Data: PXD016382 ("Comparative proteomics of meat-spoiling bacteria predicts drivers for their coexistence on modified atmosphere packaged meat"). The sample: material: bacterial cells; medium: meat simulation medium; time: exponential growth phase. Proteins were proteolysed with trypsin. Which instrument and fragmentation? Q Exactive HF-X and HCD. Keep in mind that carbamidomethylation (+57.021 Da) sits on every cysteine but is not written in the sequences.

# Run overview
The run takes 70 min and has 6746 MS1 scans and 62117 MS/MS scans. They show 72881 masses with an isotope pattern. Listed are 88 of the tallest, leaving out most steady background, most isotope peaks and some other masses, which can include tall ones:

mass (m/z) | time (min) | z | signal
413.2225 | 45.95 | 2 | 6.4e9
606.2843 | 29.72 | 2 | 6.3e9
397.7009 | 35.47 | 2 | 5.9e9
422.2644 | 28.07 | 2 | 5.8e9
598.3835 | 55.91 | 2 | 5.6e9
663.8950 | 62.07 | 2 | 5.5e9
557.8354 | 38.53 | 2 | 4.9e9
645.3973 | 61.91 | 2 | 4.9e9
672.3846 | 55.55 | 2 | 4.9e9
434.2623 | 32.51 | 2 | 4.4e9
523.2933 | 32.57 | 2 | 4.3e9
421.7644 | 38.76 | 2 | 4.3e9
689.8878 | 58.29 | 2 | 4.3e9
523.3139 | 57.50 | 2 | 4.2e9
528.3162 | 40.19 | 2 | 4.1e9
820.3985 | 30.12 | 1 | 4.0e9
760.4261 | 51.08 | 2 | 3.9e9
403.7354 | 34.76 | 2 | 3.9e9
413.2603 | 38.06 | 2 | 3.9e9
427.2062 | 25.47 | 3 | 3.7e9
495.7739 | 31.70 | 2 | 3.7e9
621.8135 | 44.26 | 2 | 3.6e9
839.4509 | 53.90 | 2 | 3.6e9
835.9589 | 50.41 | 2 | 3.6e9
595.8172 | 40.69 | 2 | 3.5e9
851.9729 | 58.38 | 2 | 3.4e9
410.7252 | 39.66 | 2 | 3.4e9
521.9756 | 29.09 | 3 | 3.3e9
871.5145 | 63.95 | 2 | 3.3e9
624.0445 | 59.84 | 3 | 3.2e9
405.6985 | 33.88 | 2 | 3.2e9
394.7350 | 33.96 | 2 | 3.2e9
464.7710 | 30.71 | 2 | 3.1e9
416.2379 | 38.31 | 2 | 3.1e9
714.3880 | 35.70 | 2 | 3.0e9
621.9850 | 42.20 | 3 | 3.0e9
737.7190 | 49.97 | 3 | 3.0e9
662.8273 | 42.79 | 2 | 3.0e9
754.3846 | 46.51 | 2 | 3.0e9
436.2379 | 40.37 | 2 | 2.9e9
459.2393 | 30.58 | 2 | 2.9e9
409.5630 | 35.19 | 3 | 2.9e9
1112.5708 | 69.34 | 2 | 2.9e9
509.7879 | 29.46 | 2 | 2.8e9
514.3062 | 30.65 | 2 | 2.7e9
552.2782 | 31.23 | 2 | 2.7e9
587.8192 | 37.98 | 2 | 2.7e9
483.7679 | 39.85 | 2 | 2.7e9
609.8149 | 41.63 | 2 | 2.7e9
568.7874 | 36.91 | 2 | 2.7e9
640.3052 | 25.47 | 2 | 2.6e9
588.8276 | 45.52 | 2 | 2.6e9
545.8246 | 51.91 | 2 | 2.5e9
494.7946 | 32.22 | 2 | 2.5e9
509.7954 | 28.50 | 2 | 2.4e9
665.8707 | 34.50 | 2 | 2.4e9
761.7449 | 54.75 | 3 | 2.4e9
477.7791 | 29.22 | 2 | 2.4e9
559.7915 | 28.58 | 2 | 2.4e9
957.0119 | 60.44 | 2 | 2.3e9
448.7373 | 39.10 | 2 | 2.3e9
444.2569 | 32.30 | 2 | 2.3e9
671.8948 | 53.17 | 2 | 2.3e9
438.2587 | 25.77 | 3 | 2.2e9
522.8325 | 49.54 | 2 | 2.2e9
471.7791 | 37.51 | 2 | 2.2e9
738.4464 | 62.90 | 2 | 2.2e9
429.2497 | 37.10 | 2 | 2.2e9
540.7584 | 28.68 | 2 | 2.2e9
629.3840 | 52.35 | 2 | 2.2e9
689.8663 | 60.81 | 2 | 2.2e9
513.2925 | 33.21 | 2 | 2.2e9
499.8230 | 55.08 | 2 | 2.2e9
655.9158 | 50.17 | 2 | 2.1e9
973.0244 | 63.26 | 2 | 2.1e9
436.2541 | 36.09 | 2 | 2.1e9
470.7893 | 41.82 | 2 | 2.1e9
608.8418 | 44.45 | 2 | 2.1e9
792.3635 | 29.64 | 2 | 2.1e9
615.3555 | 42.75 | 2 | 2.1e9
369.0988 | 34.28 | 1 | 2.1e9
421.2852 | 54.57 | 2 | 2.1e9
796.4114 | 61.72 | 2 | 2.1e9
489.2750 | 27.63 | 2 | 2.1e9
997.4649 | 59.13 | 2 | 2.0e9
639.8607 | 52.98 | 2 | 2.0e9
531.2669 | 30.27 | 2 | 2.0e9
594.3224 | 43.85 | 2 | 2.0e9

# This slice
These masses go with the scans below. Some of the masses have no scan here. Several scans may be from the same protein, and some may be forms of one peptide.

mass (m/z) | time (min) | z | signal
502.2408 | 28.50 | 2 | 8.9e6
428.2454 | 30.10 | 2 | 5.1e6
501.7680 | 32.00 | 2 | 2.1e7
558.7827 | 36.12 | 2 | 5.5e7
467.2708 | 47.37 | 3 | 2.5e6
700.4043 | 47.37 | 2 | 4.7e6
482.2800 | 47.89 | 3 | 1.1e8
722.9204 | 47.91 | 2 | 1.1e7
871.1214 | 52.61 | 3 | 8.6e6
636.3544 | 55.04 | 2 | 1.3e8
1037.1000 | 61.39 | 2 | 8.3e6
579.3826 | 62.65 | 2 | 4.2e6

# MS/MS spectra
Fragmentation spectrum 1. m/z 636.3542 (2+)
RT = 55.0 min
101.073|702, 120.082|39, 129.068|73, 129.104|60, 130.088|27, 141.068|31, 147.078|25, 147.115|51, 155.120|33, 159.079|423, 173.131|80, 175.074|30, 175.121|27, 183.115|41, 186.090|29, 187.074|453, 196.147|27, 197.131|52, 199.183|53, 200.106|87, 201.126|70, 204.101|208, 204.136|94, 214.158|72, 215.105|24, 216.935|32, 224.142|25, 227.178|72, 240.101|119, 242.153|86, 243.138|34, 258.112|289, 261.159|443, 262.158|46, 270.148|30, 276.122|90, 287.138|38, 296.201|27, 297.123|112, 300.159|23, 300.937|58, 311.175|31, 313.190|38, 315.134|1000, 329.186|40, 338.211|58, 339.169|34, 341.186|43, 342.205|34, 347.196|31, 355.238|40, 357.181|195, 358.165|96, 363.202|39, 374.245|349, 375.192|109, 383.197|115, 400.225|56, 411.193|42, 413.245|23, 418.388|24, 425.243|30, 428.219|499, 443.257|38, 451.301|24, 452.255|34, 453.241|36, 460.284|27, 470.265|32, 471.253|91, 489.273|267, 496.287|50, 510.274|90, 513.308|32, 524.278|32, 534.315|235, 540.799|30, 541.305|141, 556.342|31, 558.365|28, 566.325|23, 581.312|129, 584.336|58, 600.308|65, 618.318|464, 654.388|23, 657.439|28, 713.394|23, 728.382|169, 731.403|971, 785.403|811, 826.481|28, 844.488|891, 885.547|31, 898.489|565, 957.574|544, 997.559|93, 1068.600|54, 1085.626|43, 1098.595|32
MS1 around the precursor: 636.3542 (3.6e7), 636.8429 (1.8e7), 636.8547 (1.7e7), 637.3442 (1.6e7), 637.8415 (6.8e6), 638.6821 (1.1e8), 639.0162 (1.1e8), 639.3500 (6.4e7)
Best candidate: DAQLLLEDIGGK, 99%
Source protein: PTS trehalose transporter subunit IIBC (CKN69_02425, A0A2R8A4Q4)
Annotated peaks: 147.12 (y1) | 204.14 (y2) | 261.16 (y3) | 374.25 (y4) | 489.27 (y5) | 618.32 (y6) | 731.40 (y7) | 844.49 (y8) | 957.57 (y9) | 1085.63 (y10) | 187.07 (b2) | 315.13 (b3) | 428.22 (b4) | 541.31 (b5) | 654.39 (b6) | 129.10 (y1-H2O) | 130.09 (y1-NH3) | 600.31 (y6-H2O) | 713.39 (y7-H2O) | 826.48 (y8-H2O) | 1068.60 (y10-NH3) | 534.32 (y10-H2O++) | 297.12 (b3-H2O) | 411.19 (b4-NH3) | 524.28 (b5-NH3) | 159.08 (a2) | 287.14 (a3) | 400.23 (a4) | 513.31 (a5) | 199.18 (internal-LL-CO) | 200.11 (internal-AQ) | 214.16 (internal-QL-CO) | 227.18 (internal-LL) | 242.15 (internal-QL) | 243.14 (internal-LE) | 313.19 (internal-AQL) | 355.24 (internal-QLL) | 358.17 (internal-LED) | 471.25 (internal-LLED) | 101.07 (immonium Q)

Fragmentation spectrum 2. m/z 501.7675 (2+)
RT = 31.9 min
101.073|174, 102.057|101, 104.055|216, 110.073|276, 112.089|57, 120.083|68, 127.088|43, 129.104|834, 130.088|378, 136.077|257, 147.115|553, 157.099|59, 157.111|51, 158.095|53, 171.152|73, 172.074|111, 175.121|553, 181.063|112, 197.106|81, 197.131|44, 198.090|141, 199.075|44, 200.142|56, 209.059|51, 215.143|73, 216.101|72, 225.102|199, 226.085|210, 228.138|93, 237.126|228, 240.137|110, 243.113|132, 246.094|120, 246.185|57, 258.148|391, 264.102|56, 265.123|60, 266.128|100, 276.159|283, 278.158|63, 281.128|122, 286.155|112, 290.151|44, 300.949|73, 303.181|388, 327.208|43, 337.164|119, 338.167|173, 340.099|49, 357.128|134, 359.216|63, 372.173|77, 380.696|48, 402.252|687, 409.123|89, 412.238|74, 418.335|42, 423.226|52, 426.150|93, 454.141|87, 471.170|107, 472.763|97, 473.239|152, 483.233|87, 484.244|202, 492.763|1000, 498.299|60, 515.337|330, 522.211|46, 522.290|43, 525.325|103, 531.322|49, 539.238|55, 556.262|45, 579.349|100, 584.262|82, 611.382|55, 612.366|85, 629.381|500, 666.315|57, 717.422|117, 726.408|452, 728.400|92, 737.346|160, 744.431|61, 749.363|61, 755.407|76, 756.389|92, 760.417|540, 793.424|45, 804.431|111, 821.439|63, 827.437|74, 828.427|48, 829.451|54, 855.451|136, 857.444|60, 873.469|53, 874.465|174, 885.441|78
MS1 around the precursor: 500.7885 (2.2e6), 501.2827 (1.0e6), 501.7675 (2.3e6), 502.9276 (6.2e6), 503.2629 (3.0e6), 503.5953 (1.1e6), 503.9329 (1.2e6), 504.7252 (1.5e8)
Best candidate: QNMNIVQR, 99%
Source protein: PTS trehalose transporter subunit IIBC (CKN69_02425, A0A2R8A4Q4)
Annotated peaks: 175.12 (y1) | 303.18 (y2) | 402.25 (y3) | 515.34 (y4) | 629.38 (y5) | 760.42 (y6) | 874.47 (y7) | 243.11 (b2) | 157.11 (y1-H2O) | 158.10 (y1-NH3) | 286.16 (y2-NH3) | 857.44 (y7-NH3) | 225.10 (b2-H2O) | 226.09 (b2-NH3) | 357.13 (b3-NH3) | 471.17 (b4-NH3) | 584.26 (b5-NH3) | 101.07 (a1) | 492.76 (precursor-H2O++) | 327.21 (internal-NIV) | 104.06 (immonium M) | 112.09 (immonium R-NH3)

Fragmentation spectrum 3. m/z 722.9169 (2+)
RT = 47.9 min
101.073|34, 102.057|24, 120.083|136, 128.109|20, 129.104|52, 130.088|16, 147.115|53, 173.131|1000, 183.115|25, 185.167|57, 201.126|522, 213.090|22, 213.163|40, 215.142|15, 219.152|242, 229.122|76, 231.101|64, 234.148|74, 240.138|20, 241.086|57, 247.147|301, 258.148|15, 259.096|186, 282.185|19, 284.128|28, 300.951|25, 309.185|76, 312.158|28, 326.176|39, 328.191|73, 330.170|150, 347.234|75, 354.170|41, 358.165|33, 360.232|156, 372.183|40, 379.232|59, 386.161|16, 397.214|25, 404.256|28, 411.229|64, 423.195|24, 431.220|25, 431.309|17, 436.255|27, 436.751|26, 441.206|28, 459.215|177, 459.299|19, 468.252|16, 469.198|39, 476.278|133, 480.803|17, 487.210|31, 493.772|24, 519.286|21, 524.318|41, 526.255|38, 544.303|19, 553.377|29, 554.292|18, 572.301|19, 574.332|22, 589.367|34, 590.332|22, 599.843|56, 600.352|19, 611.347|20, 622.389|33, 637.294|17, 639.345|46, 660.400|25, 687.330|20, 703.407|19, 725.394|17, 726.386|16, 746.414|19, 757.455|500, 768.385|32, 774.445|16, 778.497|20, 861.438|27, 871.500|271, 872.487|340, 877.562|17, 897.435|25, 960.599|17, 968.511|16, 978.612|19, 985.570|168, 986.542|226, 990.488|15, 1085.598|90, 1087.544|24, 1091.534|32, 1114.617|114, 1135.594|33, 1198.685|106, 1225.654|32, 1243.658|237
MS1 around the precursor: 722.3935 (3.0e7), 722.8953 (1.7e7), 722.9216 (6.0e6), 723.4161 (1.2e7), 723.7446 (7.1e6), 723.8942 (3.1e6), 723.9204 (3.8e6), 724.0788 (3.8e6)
Best candidate: FVLVDPALADKEK, 99%
Source protein: PTS trehalose transporter subunit IIBC (CKN69_02425, A0A2R8A4Q4)
Annotated peaks: 147.12 (y1) | 404.26 (y3) | 519.29 (y4) | 703.41 (y6) | 774.45 (y7) | 871.50 (y8) | 436.26 (y8++) | 493.77 (y9++) | 1085.60 (y10) | 1198.69 (y11) | 599.84 (y11++) | 247.15 (b2) | 360.23 (b3) | 459.30 (b4) | 574.33 (b5) | 129.10 (y1-H2O) | 130.09 (y1-NH3) | 258.15 (y2-H2O) | 968.51 (y9-H2O) | 219.15 (a2) | 431.31 (a4) | 282.19 (internal-PAL) | 284.13 (internal-DPA) | 312.16 (internal-VDP) | 328.19 (internal-LVD) | 397.21 (internal-DPAL) | 468.25 (internal-PALAD) | 102.06 (immonium E) | 120.08 (immonium F)
Apparently also in the isolation window: KPITIPAGVTVTENGNDITVK, charge 3, m/z 723.08; its peaks: 347.23 (y3) | 553.38 (b5) | 746.41 (y7) | 778.50 (b8) | 877.56 (b9) | 978.61 (b10)

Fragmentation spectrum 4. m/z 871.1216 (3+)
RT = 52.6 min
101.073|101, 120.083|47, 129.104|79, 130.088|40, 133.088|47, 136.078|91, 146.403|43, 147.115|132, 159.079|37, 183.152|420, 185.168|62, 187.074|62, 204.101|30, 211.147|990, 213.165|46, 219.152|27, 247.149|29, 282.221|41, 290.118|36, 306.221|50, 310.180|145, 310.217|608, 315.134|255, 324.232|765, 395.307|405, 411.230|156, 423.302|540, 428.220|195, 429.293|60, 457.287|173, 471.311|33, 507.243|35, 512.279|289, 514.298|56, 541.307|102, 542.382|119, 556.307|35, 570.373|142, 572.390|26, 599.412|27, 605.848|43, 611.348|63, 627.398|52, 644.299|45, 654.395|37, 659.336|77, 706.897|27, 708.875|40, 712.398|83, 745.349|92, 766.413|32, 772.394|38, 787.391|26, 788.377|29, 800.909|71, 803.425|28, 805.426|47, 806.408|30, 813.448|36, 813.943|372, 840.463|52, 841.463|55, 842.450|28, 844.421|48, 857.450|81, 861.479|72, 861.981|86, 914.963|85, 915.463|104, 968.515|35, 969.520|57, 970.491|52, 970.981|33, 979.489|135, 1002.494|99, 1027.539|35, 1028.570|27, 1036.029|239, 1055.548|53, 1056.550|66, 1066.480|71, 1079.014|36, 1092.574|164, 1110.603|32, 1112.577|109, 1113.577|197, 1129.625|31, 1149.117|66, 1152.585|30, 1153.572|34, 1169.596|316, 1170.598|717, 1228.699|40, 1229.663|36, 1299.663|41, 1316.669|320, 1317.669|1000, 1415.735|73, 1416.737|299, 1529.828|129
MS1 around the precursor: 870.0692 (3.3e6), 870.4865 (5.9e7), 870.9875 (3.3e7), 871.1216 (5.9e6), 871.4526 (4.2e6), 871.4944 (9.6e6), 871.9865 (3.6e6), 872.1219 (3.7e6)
Compared with scan 1, the neutral mass is about 1339.65 Da heavier. The peaks in common include scan 1's b2, b3, b4, b5 and b6.
Best candidate: DAQLLLEDIGGKENISAVTHCATR, 99%
Source protein: PTS trehalose transporter subunit IIBC (CKN69_02425, A0A2R8A4Q4)
Annotated peaks: 507.24 (y4) | 644.30 (y5) | 745.35 (y6) | 844.42 (y7) | 915.46 (y8) | 1002.49 (y9) | 772.39 (y14++) | 800.91 (y15++) | 857.45 (y16++) | 914.96 (y17++) | 979.49 (y18++) | 1036.03 (y19++) | 1092.57 (y20++) | 1149.12 (y21++) | 187.07 (b2) | 315.13 (b3) | 428.22 (b4) | 541.31 (b5) | 654.40 (b6) | 970.49 (y18-H2O++) | 970.98 (y18-NH3++) | 766.41 (b7-NH3) | 159.08 (a2) | 101.07 (immonium Q)
Apparently also in the isolation window: LPLVFGGSQQTVTTYK, charge 2, m/z 869.98; its peaks: 147.12 (y1) | 211.15 (b2) | 310.18 (y2) | 324.23 (b3) | 411.23 (y3) | 423.30 (b4) | 512.28 (y4) | 570.37 (b5) | 611.35 (y5) | 627.40 (b6) | 712.40 (y6) | 840.46 (y7) | 968.52 (y8) | 1055.55 (y9) | 1112.58 (y10) | 1169.60 (y11) | 1316.67 (y12) | 1415.74 (y13)

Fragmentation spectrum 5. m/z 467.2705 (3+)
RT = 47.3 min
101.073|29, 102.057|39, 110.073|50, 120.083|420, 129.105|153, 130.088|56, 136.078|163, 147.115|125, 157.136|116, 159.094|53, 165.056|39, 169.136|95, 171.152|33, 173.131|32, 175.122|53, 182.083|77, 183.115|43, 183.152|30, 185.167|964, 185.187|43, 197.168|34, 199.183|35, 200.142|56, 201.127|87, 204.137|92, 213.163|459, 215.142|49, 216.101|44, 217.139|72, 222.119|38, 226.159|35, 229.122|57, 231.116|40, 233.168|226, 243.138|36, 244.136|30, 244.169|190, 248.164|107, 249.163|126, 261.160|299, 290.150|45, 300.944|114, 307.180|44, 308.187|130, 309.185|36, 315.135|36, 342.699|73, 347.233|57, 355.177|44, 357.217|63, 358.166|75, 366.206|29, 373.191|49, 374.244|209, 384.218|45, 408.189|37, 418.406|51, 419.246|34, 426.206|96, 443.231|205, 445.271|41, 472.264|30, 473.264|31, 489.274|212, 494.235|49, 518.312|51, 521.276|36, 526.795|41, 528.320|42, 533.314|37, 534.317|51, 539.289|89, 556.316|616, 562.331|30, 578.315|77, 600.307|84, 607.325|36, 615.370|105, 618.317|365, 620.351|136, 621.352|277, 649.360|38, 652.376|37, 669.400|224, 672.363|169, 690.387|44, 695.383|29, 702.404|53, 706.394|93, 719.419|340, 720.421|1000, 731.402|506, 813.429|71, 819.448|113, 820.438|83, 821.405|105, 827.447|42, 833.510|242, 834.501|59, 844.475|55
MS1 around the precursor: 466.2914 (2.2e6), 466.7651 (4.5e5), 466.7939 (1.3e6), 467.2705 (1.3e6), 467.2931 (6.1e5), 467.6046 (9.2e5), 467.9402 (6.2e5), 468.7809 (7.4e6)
Against scan 1, this peptide measures about 128.10 Da heavier. Recurring here: that scan's y1, y2, y3, y4, y5, y6 and y7. Moved by the same mass: that scan's b3 to 443.23 (b4 here), b4 to 556.32 (b5 here), b5 to 669.40 (b6 here).
Best candidate: KDAQLLLEDIGGK, 99%
Source protein: PTS trehalose transporter subunit IIBC (CKN69_02425, A0A2R8A4Q4)
Annotated peaks: 147.12 (y1) | 204.14 (y2) | 261.16 (y3) | 374.24 (y4) | 489.27 (y5) | 618.32 (y6) | 731.40 (y7) | 366.21 (y7++) | 443.23 (b4) | 222.12 (b4++) | 556.32 (b5) | 669.40 (b6) | 129.11 (y1-H2O) | 130.09 (y1-NH3) | 357.22 (y4-NH3) | 600.31 (y6-H2O) | 534.32 (y10-H2O++) | 426.21 (b4-NH3) | 539.29 (b5-NH3) | 652.38 (b6-NH3) | 528.32 (a5) | 315.14 (internal-DAQ) | 358.17 (internal-LED) | 101.07 (immonium Q) | 102.06 (immonium E)
Apparently also in the isolation window: VLVSWVTK, charge 2, m/z 466.29; its peaks: 213.16 (b2) | 248.16 (y2) | 347.23 (y3) | 533.31 (y4) | 620.35 (y5) | 719.42 (y6)

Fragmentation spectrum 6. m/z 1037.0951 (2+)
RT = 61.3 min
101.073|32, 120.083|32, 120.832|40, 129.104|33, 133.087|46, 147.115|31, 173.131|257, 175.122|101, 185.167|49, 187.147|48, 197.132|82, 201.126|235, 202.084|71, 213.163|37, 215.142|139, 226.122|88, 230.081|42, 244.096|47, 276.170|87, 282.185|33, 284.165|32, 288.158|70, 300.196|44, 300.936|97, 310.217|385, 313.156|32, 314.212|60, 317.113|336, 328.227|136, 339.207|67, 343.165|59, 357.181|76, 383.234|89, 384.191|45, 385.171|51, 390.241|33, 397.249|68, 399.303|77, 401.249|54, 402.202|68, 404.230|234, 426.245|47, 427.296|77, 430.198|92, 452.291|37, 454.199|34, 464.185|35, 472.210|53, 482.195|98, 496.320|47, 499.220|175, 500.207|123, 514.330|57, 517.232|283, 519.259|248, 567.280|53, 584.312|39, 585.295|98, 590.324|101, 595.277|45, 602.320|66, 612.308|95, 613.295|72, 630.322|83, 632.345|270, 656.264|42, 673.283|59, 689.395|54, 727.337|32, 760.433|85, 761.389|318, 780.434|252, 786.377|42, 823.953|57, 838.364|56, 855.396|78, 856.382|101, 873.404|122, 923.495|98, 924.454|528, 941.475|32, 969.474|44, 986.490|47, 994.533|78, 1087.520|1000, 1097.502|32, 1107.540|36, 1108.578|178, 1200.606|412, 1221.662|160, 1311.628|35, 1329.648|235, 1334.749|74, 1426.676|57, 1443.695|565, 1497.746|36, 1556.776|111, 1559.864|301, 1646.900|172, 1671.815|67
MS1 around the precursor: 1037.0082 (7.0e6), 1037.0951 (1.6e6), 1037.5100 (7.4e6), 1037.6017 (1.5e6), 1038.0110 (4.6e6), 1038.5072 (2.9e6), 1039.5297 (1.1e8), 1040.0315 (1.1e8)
Best candidate: ITLVSPQLLNAYAVAETAAK, 99%
Source protein: PTS trehalose transporter subunit IIBC (CKN69_02425, A0A2R8A4Q4)
Annotated peaks: 147.12 (y1) | 390.24 (y4) | 590.32 (y6) | 689.40 (y7) | 760.43 (y8) | 923.50 (y9) | 994.53 (y10) | 1108.58 (y11) | 1221.66 (y12) | 1334.75 (y13) | 1559.86 (y15) | 780.43 (y15++) | 1646.90 (y16) | 823.95 (y16++) | 215.14 (b2) | 328.23 (b3) | 427.30 (b4) | 514.33 (b5) | 129.10 (y1-H2O) | 201.13 (y2-NH3) | 197.13 (b2-H2O) | 310.22 (b3-H2O) | 496.32 (b5-H2O) | 187.15 (a2) | 399.30 (a4) | 282.19 (internal-LVS-H2O) | 284.17 (internal-VSP) | 300.20 (internal-LVS) | 313.16 (internal-SPQ) | 314.21 (internal-TLV) | 339.21 (internal-PQL) | 397.25 (internal-LVSP) | 452.29 (internal-PQLL) | 101.07 (immonium Q)

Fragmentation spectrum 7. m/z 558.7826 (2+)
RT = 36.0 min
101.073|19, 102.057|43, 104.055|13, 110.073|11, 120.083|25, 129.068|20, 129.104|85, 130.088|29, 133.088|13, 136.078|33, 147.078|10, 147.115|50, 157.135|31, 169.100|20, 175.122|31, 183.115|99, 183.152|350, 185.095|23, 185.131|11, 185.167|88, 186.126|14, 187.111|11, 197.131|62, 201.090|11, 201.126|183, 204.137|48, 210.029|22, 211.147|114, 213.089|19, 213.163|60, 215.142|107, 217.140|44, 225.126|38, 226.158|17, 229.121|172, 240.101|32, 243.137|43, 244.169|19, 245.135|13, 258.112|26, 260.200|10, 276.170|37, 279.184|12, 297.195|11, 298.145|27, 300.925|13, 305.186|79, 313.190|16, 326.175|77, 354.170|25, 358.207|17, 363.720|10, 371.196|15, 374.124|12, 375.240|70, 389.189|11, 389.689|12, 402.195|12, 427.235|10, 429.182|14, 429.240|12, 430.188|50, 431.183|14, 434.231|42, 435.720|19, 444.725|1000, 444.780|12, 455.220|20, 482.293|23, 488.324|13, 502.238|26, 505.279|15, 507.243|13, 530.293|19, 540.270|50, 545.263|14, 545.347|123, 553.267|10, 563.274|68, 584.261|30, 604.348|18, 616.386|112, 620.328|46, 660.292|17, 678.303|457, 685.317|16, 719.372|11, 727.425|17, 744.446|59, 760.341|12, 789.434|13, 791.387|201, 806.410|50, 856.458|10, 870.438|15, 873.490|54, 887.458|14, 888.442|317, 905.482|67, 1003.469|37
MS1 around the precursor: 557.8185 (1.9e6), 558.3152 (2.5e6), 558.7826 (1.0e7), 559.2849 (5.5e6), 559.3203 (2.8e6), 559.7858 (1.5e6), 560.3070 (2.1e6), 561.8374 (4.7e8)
Best candidate: LDPIDEETGK, 99%
Source protein: PTS trehalose transporter subunit IIBC (CKN69_02425, A0A2R8A4Q4)
Annotated peaks: 147.12 (y1) | 204.14 (y2) | 305.19 (y3) | 434.23 (y4) | 563.27 (y5) | 678.30 (y6) | 791.39 (y7) | 888.44 (y8) | 444.73 (y8++) | 1003.47 (y9) | 502.24 (y9++) | 229.12 (b2) | 326.18 (b3) | 129.10 (y1-H2O) | 130.09 (y1-NH3) | 186.13 (y2-H2O) | 187.11 (y2-NH3) | 545.26 (y5-H2O) | 660.29 (y6-H2O) | 870.44 (y8-H2O) | 435.72 (y8-H2O++) | 201.13 (a2) | 183.15 (internal-PI-CO) | 185.10 (internal-DP-CO) | 211.15 (internal-PI) | 213.09 (internal-DP) | 374.12 (internal-DEE) | 455.22 (internal-PIDE) | 584.26 (internal-PIDEE) | 685.32 (internal-PIDEET) | 102.06 (immonium E)
Apparently also in the isolation window: ELEQAGIVTR, charge 2, m/z 558.31; its peaks: 175.12 (y1) | 243.14 (b2) | 276.17 (y2) | 375.24 (y3) | 488.32 (y4) | 545.35 (y5) | 616.39 (y6) | 744.45 (y7) | 873.49 (y8)

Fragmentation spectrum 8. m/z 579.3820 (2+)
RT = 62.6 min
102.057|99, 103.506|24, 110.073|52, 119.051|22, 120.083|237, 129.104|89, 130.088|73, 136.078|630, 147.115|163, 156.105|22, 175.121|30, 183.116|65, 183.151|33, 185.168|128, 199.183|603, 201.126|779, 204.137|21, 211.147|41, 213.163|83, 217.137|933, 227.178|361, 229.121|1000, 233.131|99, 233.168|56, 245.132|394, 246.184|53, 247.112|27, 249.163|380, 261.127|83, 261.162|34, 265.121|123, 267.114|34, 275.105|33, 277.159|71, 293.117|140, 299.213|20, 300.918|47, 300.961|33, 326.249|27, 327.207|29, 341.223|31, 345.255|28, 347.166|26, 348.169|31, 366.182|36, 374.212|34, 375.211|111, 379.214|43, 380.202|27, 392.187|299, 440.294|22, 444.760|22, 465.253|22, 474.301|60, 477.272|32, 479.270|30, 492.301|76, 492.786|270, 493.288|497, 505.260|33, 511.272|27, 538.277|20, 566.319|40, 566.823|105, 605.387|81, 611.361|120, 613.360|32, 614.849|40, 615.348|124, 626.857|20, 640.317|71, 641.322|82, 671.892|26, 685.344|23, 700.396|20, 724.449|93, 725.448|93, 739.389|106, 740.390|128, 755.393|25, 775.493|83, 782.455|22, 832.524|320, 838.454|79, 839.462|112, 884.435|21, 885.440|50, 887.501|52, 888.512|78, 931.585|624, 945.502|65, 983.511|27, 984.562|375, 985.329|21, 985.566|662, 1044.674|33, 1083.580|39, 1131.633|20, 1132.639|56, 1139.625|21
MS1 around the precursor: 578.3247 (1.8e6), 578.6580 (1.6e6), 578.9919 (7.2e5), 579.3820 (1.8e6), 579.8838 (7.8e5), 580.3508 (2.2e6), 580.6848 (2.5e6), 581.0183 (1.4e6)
Best candidate: IIVGGLILGFR, 95%
Source protein: PTS trehalose transporter subunit IIBC (CKN69_02425, A0A2R8A4Q4)
Annotated peaks: 175.12 (y1) | 379.21 (y3) | 492.30 (y4) | 605.39 (y5) | 775.49 (y7) | 832.52 (y8) | 931.59 (y9) | 1044.67 (y10) | 227.18 (b2) | 326.25 (b3) | 440.29 (b5) | 199.18 (a2) | 120.08 (immonium F)

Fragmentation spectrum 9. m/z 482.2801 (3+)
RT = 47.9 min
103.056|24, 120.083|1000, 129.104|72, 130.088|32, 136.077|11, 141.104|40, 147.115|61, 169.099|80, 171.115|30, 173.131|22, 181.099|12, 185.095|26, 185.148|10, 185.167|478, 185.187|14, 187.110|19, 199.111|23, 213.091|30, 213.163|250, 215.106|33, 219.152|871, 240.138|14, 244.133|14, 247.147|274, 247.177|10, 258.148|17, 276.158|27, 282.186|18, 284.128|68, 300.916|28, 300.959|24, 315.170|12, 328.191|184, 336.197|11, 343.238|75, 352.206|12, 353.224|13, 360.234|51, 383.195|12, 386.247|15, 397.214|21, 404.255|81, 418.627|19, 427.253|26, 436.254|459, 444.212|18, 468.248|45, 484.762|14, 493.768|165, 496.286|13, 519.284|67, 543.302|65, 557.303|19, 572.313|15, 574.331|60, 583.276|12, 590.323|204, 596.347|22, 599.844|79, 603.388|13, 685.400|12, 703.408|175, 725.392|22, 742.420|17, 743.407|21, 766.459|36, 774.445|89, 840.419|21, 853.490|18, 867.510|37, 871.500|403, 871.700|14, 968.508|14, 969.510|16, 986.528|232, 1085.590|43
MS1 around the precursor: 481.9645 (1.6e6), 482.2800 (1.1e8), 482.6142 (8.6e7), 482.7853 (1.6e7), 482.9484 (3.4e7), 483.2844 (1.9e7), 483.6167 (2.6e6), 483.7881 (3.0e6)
Same neutral mass as scan 3, in a different charge state and at about the same time. Shared peaks include scan 3's y4, y6, y7, y8, y8++, y9++, y10 and y11++.
Best candidate: FVLVDPALADKEK, 99%
Source protein: PTS trehalose transporter subunit IIBC (CKN69_02425, A0A2R8A4Q4)
Annotated peaks: 147.12 (y1) | 276.16 (y2) | 404.26 (y3) | 519.28 (y4) | 590.32 (y5) | 703.41 (y6) | 352.21 (y6++) | 774.45 (y7) | 871.50 (y8) | 436.25 (y8++) | 986.53 (y9) | 493.77 (y9++) | 1085.59 (y10) | 543.30 (y10++) | 599.84 (y11++) | 247.15 (b2) | 360.23 (b3) | 574.33 (b5) | 742.42 (b7) | 129.10 (y1-H2O) | 130.09 (y1-NH3) | 258.15 (y2-H2O) | 386.25 (y3-H2O) | 572.31 (y5-H2O) | 685.40 (y6-H2O) | 853.49 (y8-H2O) | 427.25 (y8-H2O++) | 969.51 (y9-NH3) | 484.76 (y9-H2O++) | 219.15 (a2) | 141.10 (internal-PA-CO) | 169.10 (internal-PA) | 185.10 (internal-DP-CO) | 185.17 (internal-VL-CO) | 187.11 (internal-VD-CO) | 213.09 (internal-DP) | 213.16 (internal-VL) | 215.11 (internal-VD) | 244.13 (internal-DK) | 282.19 (internal-PAL) | 284.13 (internal-DPA) | 315.17 (internal-ADK) | 328.19 (internal-LVD) | 353.22 (internal-PALA) | 383.20 (internal-VDPA) | 397.21 (internal-DPAL) | 444.21 (internal-ADKE) | 468.25 (internal-PALAD) | 596.35 (internal-PALADK) | 120.08 (immonium F)

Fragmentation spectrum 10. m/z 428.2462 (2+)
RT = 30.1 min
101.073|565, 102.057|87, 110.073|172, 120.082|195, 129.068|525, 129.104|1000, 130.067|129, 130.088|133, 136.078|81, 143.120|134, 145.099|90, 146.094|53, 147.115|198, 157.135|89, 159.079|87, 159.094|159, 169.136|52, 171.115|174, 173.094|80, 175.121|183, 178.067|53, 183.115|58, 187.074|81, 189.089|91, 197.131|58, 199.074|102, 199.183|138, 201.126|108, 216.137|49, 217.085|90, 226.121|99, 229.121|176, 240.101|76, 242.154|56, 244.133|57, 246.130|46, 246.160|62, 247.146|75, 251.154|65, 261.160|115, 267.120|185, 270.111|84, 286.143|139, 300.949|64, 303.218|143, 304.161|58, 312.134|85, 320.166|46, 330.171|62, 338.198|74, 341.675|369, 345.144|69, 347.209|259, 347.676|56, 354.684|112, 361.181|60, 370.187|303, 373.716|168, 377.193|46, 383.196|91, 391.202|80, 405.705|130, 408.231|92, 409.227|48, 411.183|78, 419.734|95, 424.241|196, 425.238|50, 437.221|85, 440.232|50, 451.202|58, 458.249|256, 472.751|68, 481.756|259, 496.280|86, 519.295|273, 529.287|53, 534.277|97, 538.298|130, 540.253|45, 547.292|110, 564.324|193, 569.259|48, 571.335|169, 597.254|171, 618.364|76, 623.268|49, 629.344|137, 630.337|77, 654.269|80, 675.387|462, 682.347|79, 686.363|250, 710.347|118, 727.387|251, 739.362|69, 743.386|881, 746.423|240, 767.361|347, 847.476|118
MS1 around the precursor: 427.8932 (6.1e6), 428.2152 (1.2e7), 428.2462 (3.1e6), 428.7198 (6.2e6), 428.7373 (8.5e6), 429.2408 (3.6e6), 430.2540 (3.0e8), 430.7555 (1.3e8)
Best candidate: KYGVFNK, 90%
Source protein: PTS trehalose transporter subunit IIBC (CKN69_02425, A0A2R8A4Q4)
Annotated peaks: 147.12 (y1) | 261.16 (y2) | 408.23 (y3) | 564.32 (y5) | 727.39 (y6) | 129.10 (y1-H2O) | 130.09 (y1-NH3) | 244.13 (y2-NH3) | 391.20 (y3-NH3) | 547.29 (y5-NH3) | 419.73 (precursor-NH3++) | 120.08 (immonium F) | 136.08 (immonium Y)

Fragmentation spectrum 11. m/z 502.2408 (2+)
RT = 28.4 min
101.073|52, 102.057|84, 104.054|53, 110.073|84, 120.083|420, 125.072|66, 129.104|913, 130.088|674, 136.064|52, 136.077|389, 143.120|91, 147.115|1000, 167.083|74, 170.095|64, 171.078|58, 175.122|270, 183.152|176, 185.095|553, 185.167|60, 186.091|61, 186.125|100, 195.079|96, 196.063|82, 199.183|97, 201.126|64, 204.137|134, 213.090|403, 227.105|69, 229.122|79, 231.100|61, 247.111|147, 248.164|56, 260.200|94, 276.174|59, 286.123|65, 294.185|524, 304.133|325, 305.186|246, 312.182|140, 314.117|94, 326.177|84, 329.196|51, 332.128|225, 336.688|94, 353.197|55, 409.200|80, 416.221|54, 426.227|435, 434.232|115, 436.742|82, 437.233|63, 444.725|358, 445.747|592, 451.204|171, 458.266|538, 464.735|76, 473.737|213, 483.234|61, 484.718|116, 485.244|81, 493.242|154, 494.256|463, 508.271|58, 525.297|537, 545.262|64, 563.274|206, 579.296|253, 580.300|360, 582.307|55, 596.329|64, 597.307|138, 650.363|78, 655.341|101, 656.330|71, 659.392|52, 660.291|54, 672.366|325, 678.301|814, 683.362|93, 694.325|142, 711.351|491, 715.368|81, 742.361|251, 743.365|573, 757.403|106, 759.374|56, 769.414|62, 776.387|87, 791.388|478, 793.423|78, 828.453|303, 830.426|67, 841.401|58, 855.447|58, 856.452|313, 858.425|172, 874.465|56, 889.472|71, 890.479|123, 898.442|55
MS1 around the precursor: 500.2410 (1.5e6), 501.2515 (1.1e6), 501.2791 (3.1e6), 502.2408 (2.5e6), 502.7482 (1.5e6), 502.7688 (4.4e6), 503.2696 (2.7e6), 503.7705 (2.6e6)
Relative to scan 7, this peptide measures about 113.08 Da lighter. Shared peaks include scan 7's y1, y2, y3, y4, y5, y6, y7 and y8++. Shifted by that mass: scan 7's b3 to 213.09 (b2 here).
Best candidate: DPIDEETGK, 99%
Source protein: PTS trehalose transporter subunit IIBC (CKN69_02425, A0A2R8A4Q4)
Annotated peaks: 147.12 (y1) | 204.14 (y2) | 305.19 (y3) | 434.23 (y4) | 563.27 (y5) | 678.30 (y6) | 791.39 (y7) | 444.73 (y8++) | 213.09 (b2) | 326.18 (b3) | 129.10 (y1-H2O) | 130.09 (y1-NH3) | 186.13 (y2-H2O) | 416.22 (y4-H2O) | 545.26 (y5-H2O) | 660.29 (y6-H2O) | 195.08 (b2-H2O) | 185.10 (a2) | 102.06 (immonium E)

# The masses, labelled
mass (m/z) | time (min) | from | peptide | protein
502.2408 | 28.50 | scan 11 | DPIDEETGK | PTS trehalose transporter subunit IIBC (A0A2R8A4Q4)
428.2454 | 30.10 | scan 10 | KYGVFNK | PTS trehalose transporter subunit IIBC (A0A2R8A4Q4)
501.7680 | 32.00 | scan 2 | QNMNIVQR | PTS trehalose transporter subunit IIBC (A0A2R8A4Q4)
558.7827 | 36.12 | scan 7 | LDPIDEETGK | PTS trehalose transporter subunit IIBC (A0A2R8A4Q4)
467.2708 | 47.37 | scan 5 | KDAQLLLEDIGGK | PTS trehalose transporter subunit IIBC (A0A2R8A4Q4)
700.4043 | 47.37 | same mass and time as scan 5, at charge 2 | KDAQLLLEDIGGK | PTS trehalose transporter subunit IIBC (A0A2R8A4Q4)
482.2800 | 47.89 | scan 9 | FVLVDPALADKEK | PTS trehalose transporter subunit IIBC (A0A2R8A4Q4)
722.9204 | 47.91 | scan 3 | FVLVDPALADKEK | PTS trehalose transporter subunit IIBC (A0A2R8A4Q4)
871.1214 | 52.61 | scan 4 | DAQLLLEDIGGKENISAVTHCATR | PTS trehalose transporter subunit IIBC (A0A2R8A4Q4)
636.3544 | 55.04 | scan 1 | DAQLLLEDIGGK | PTS trehalose transporter subunit IIBC (A0A2R8A4Q4)
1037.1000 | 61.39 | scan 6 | ITLVSPQLLNAYAVAETAAK | PTS trehalose transporter subunit IIBC (A0A2R8A4Q4)
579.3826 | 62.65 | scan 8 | IIVGGLILGFR | PTS trehalose transporter subunit IIBC (A0A2R8A4Q4)

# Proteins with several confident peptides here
- Scans 1, 2, 3, 4, 5, 6, 7, 8, 9, 10 and 11: 10 peptides of PTS trehalose transporter subunit IIBC (CKN69_02425, A0A2R8A4Q4). These scans cover residues 6-30, 33-45, 97-104, 120-130, 195-214 and 466-482 of its 485 residues.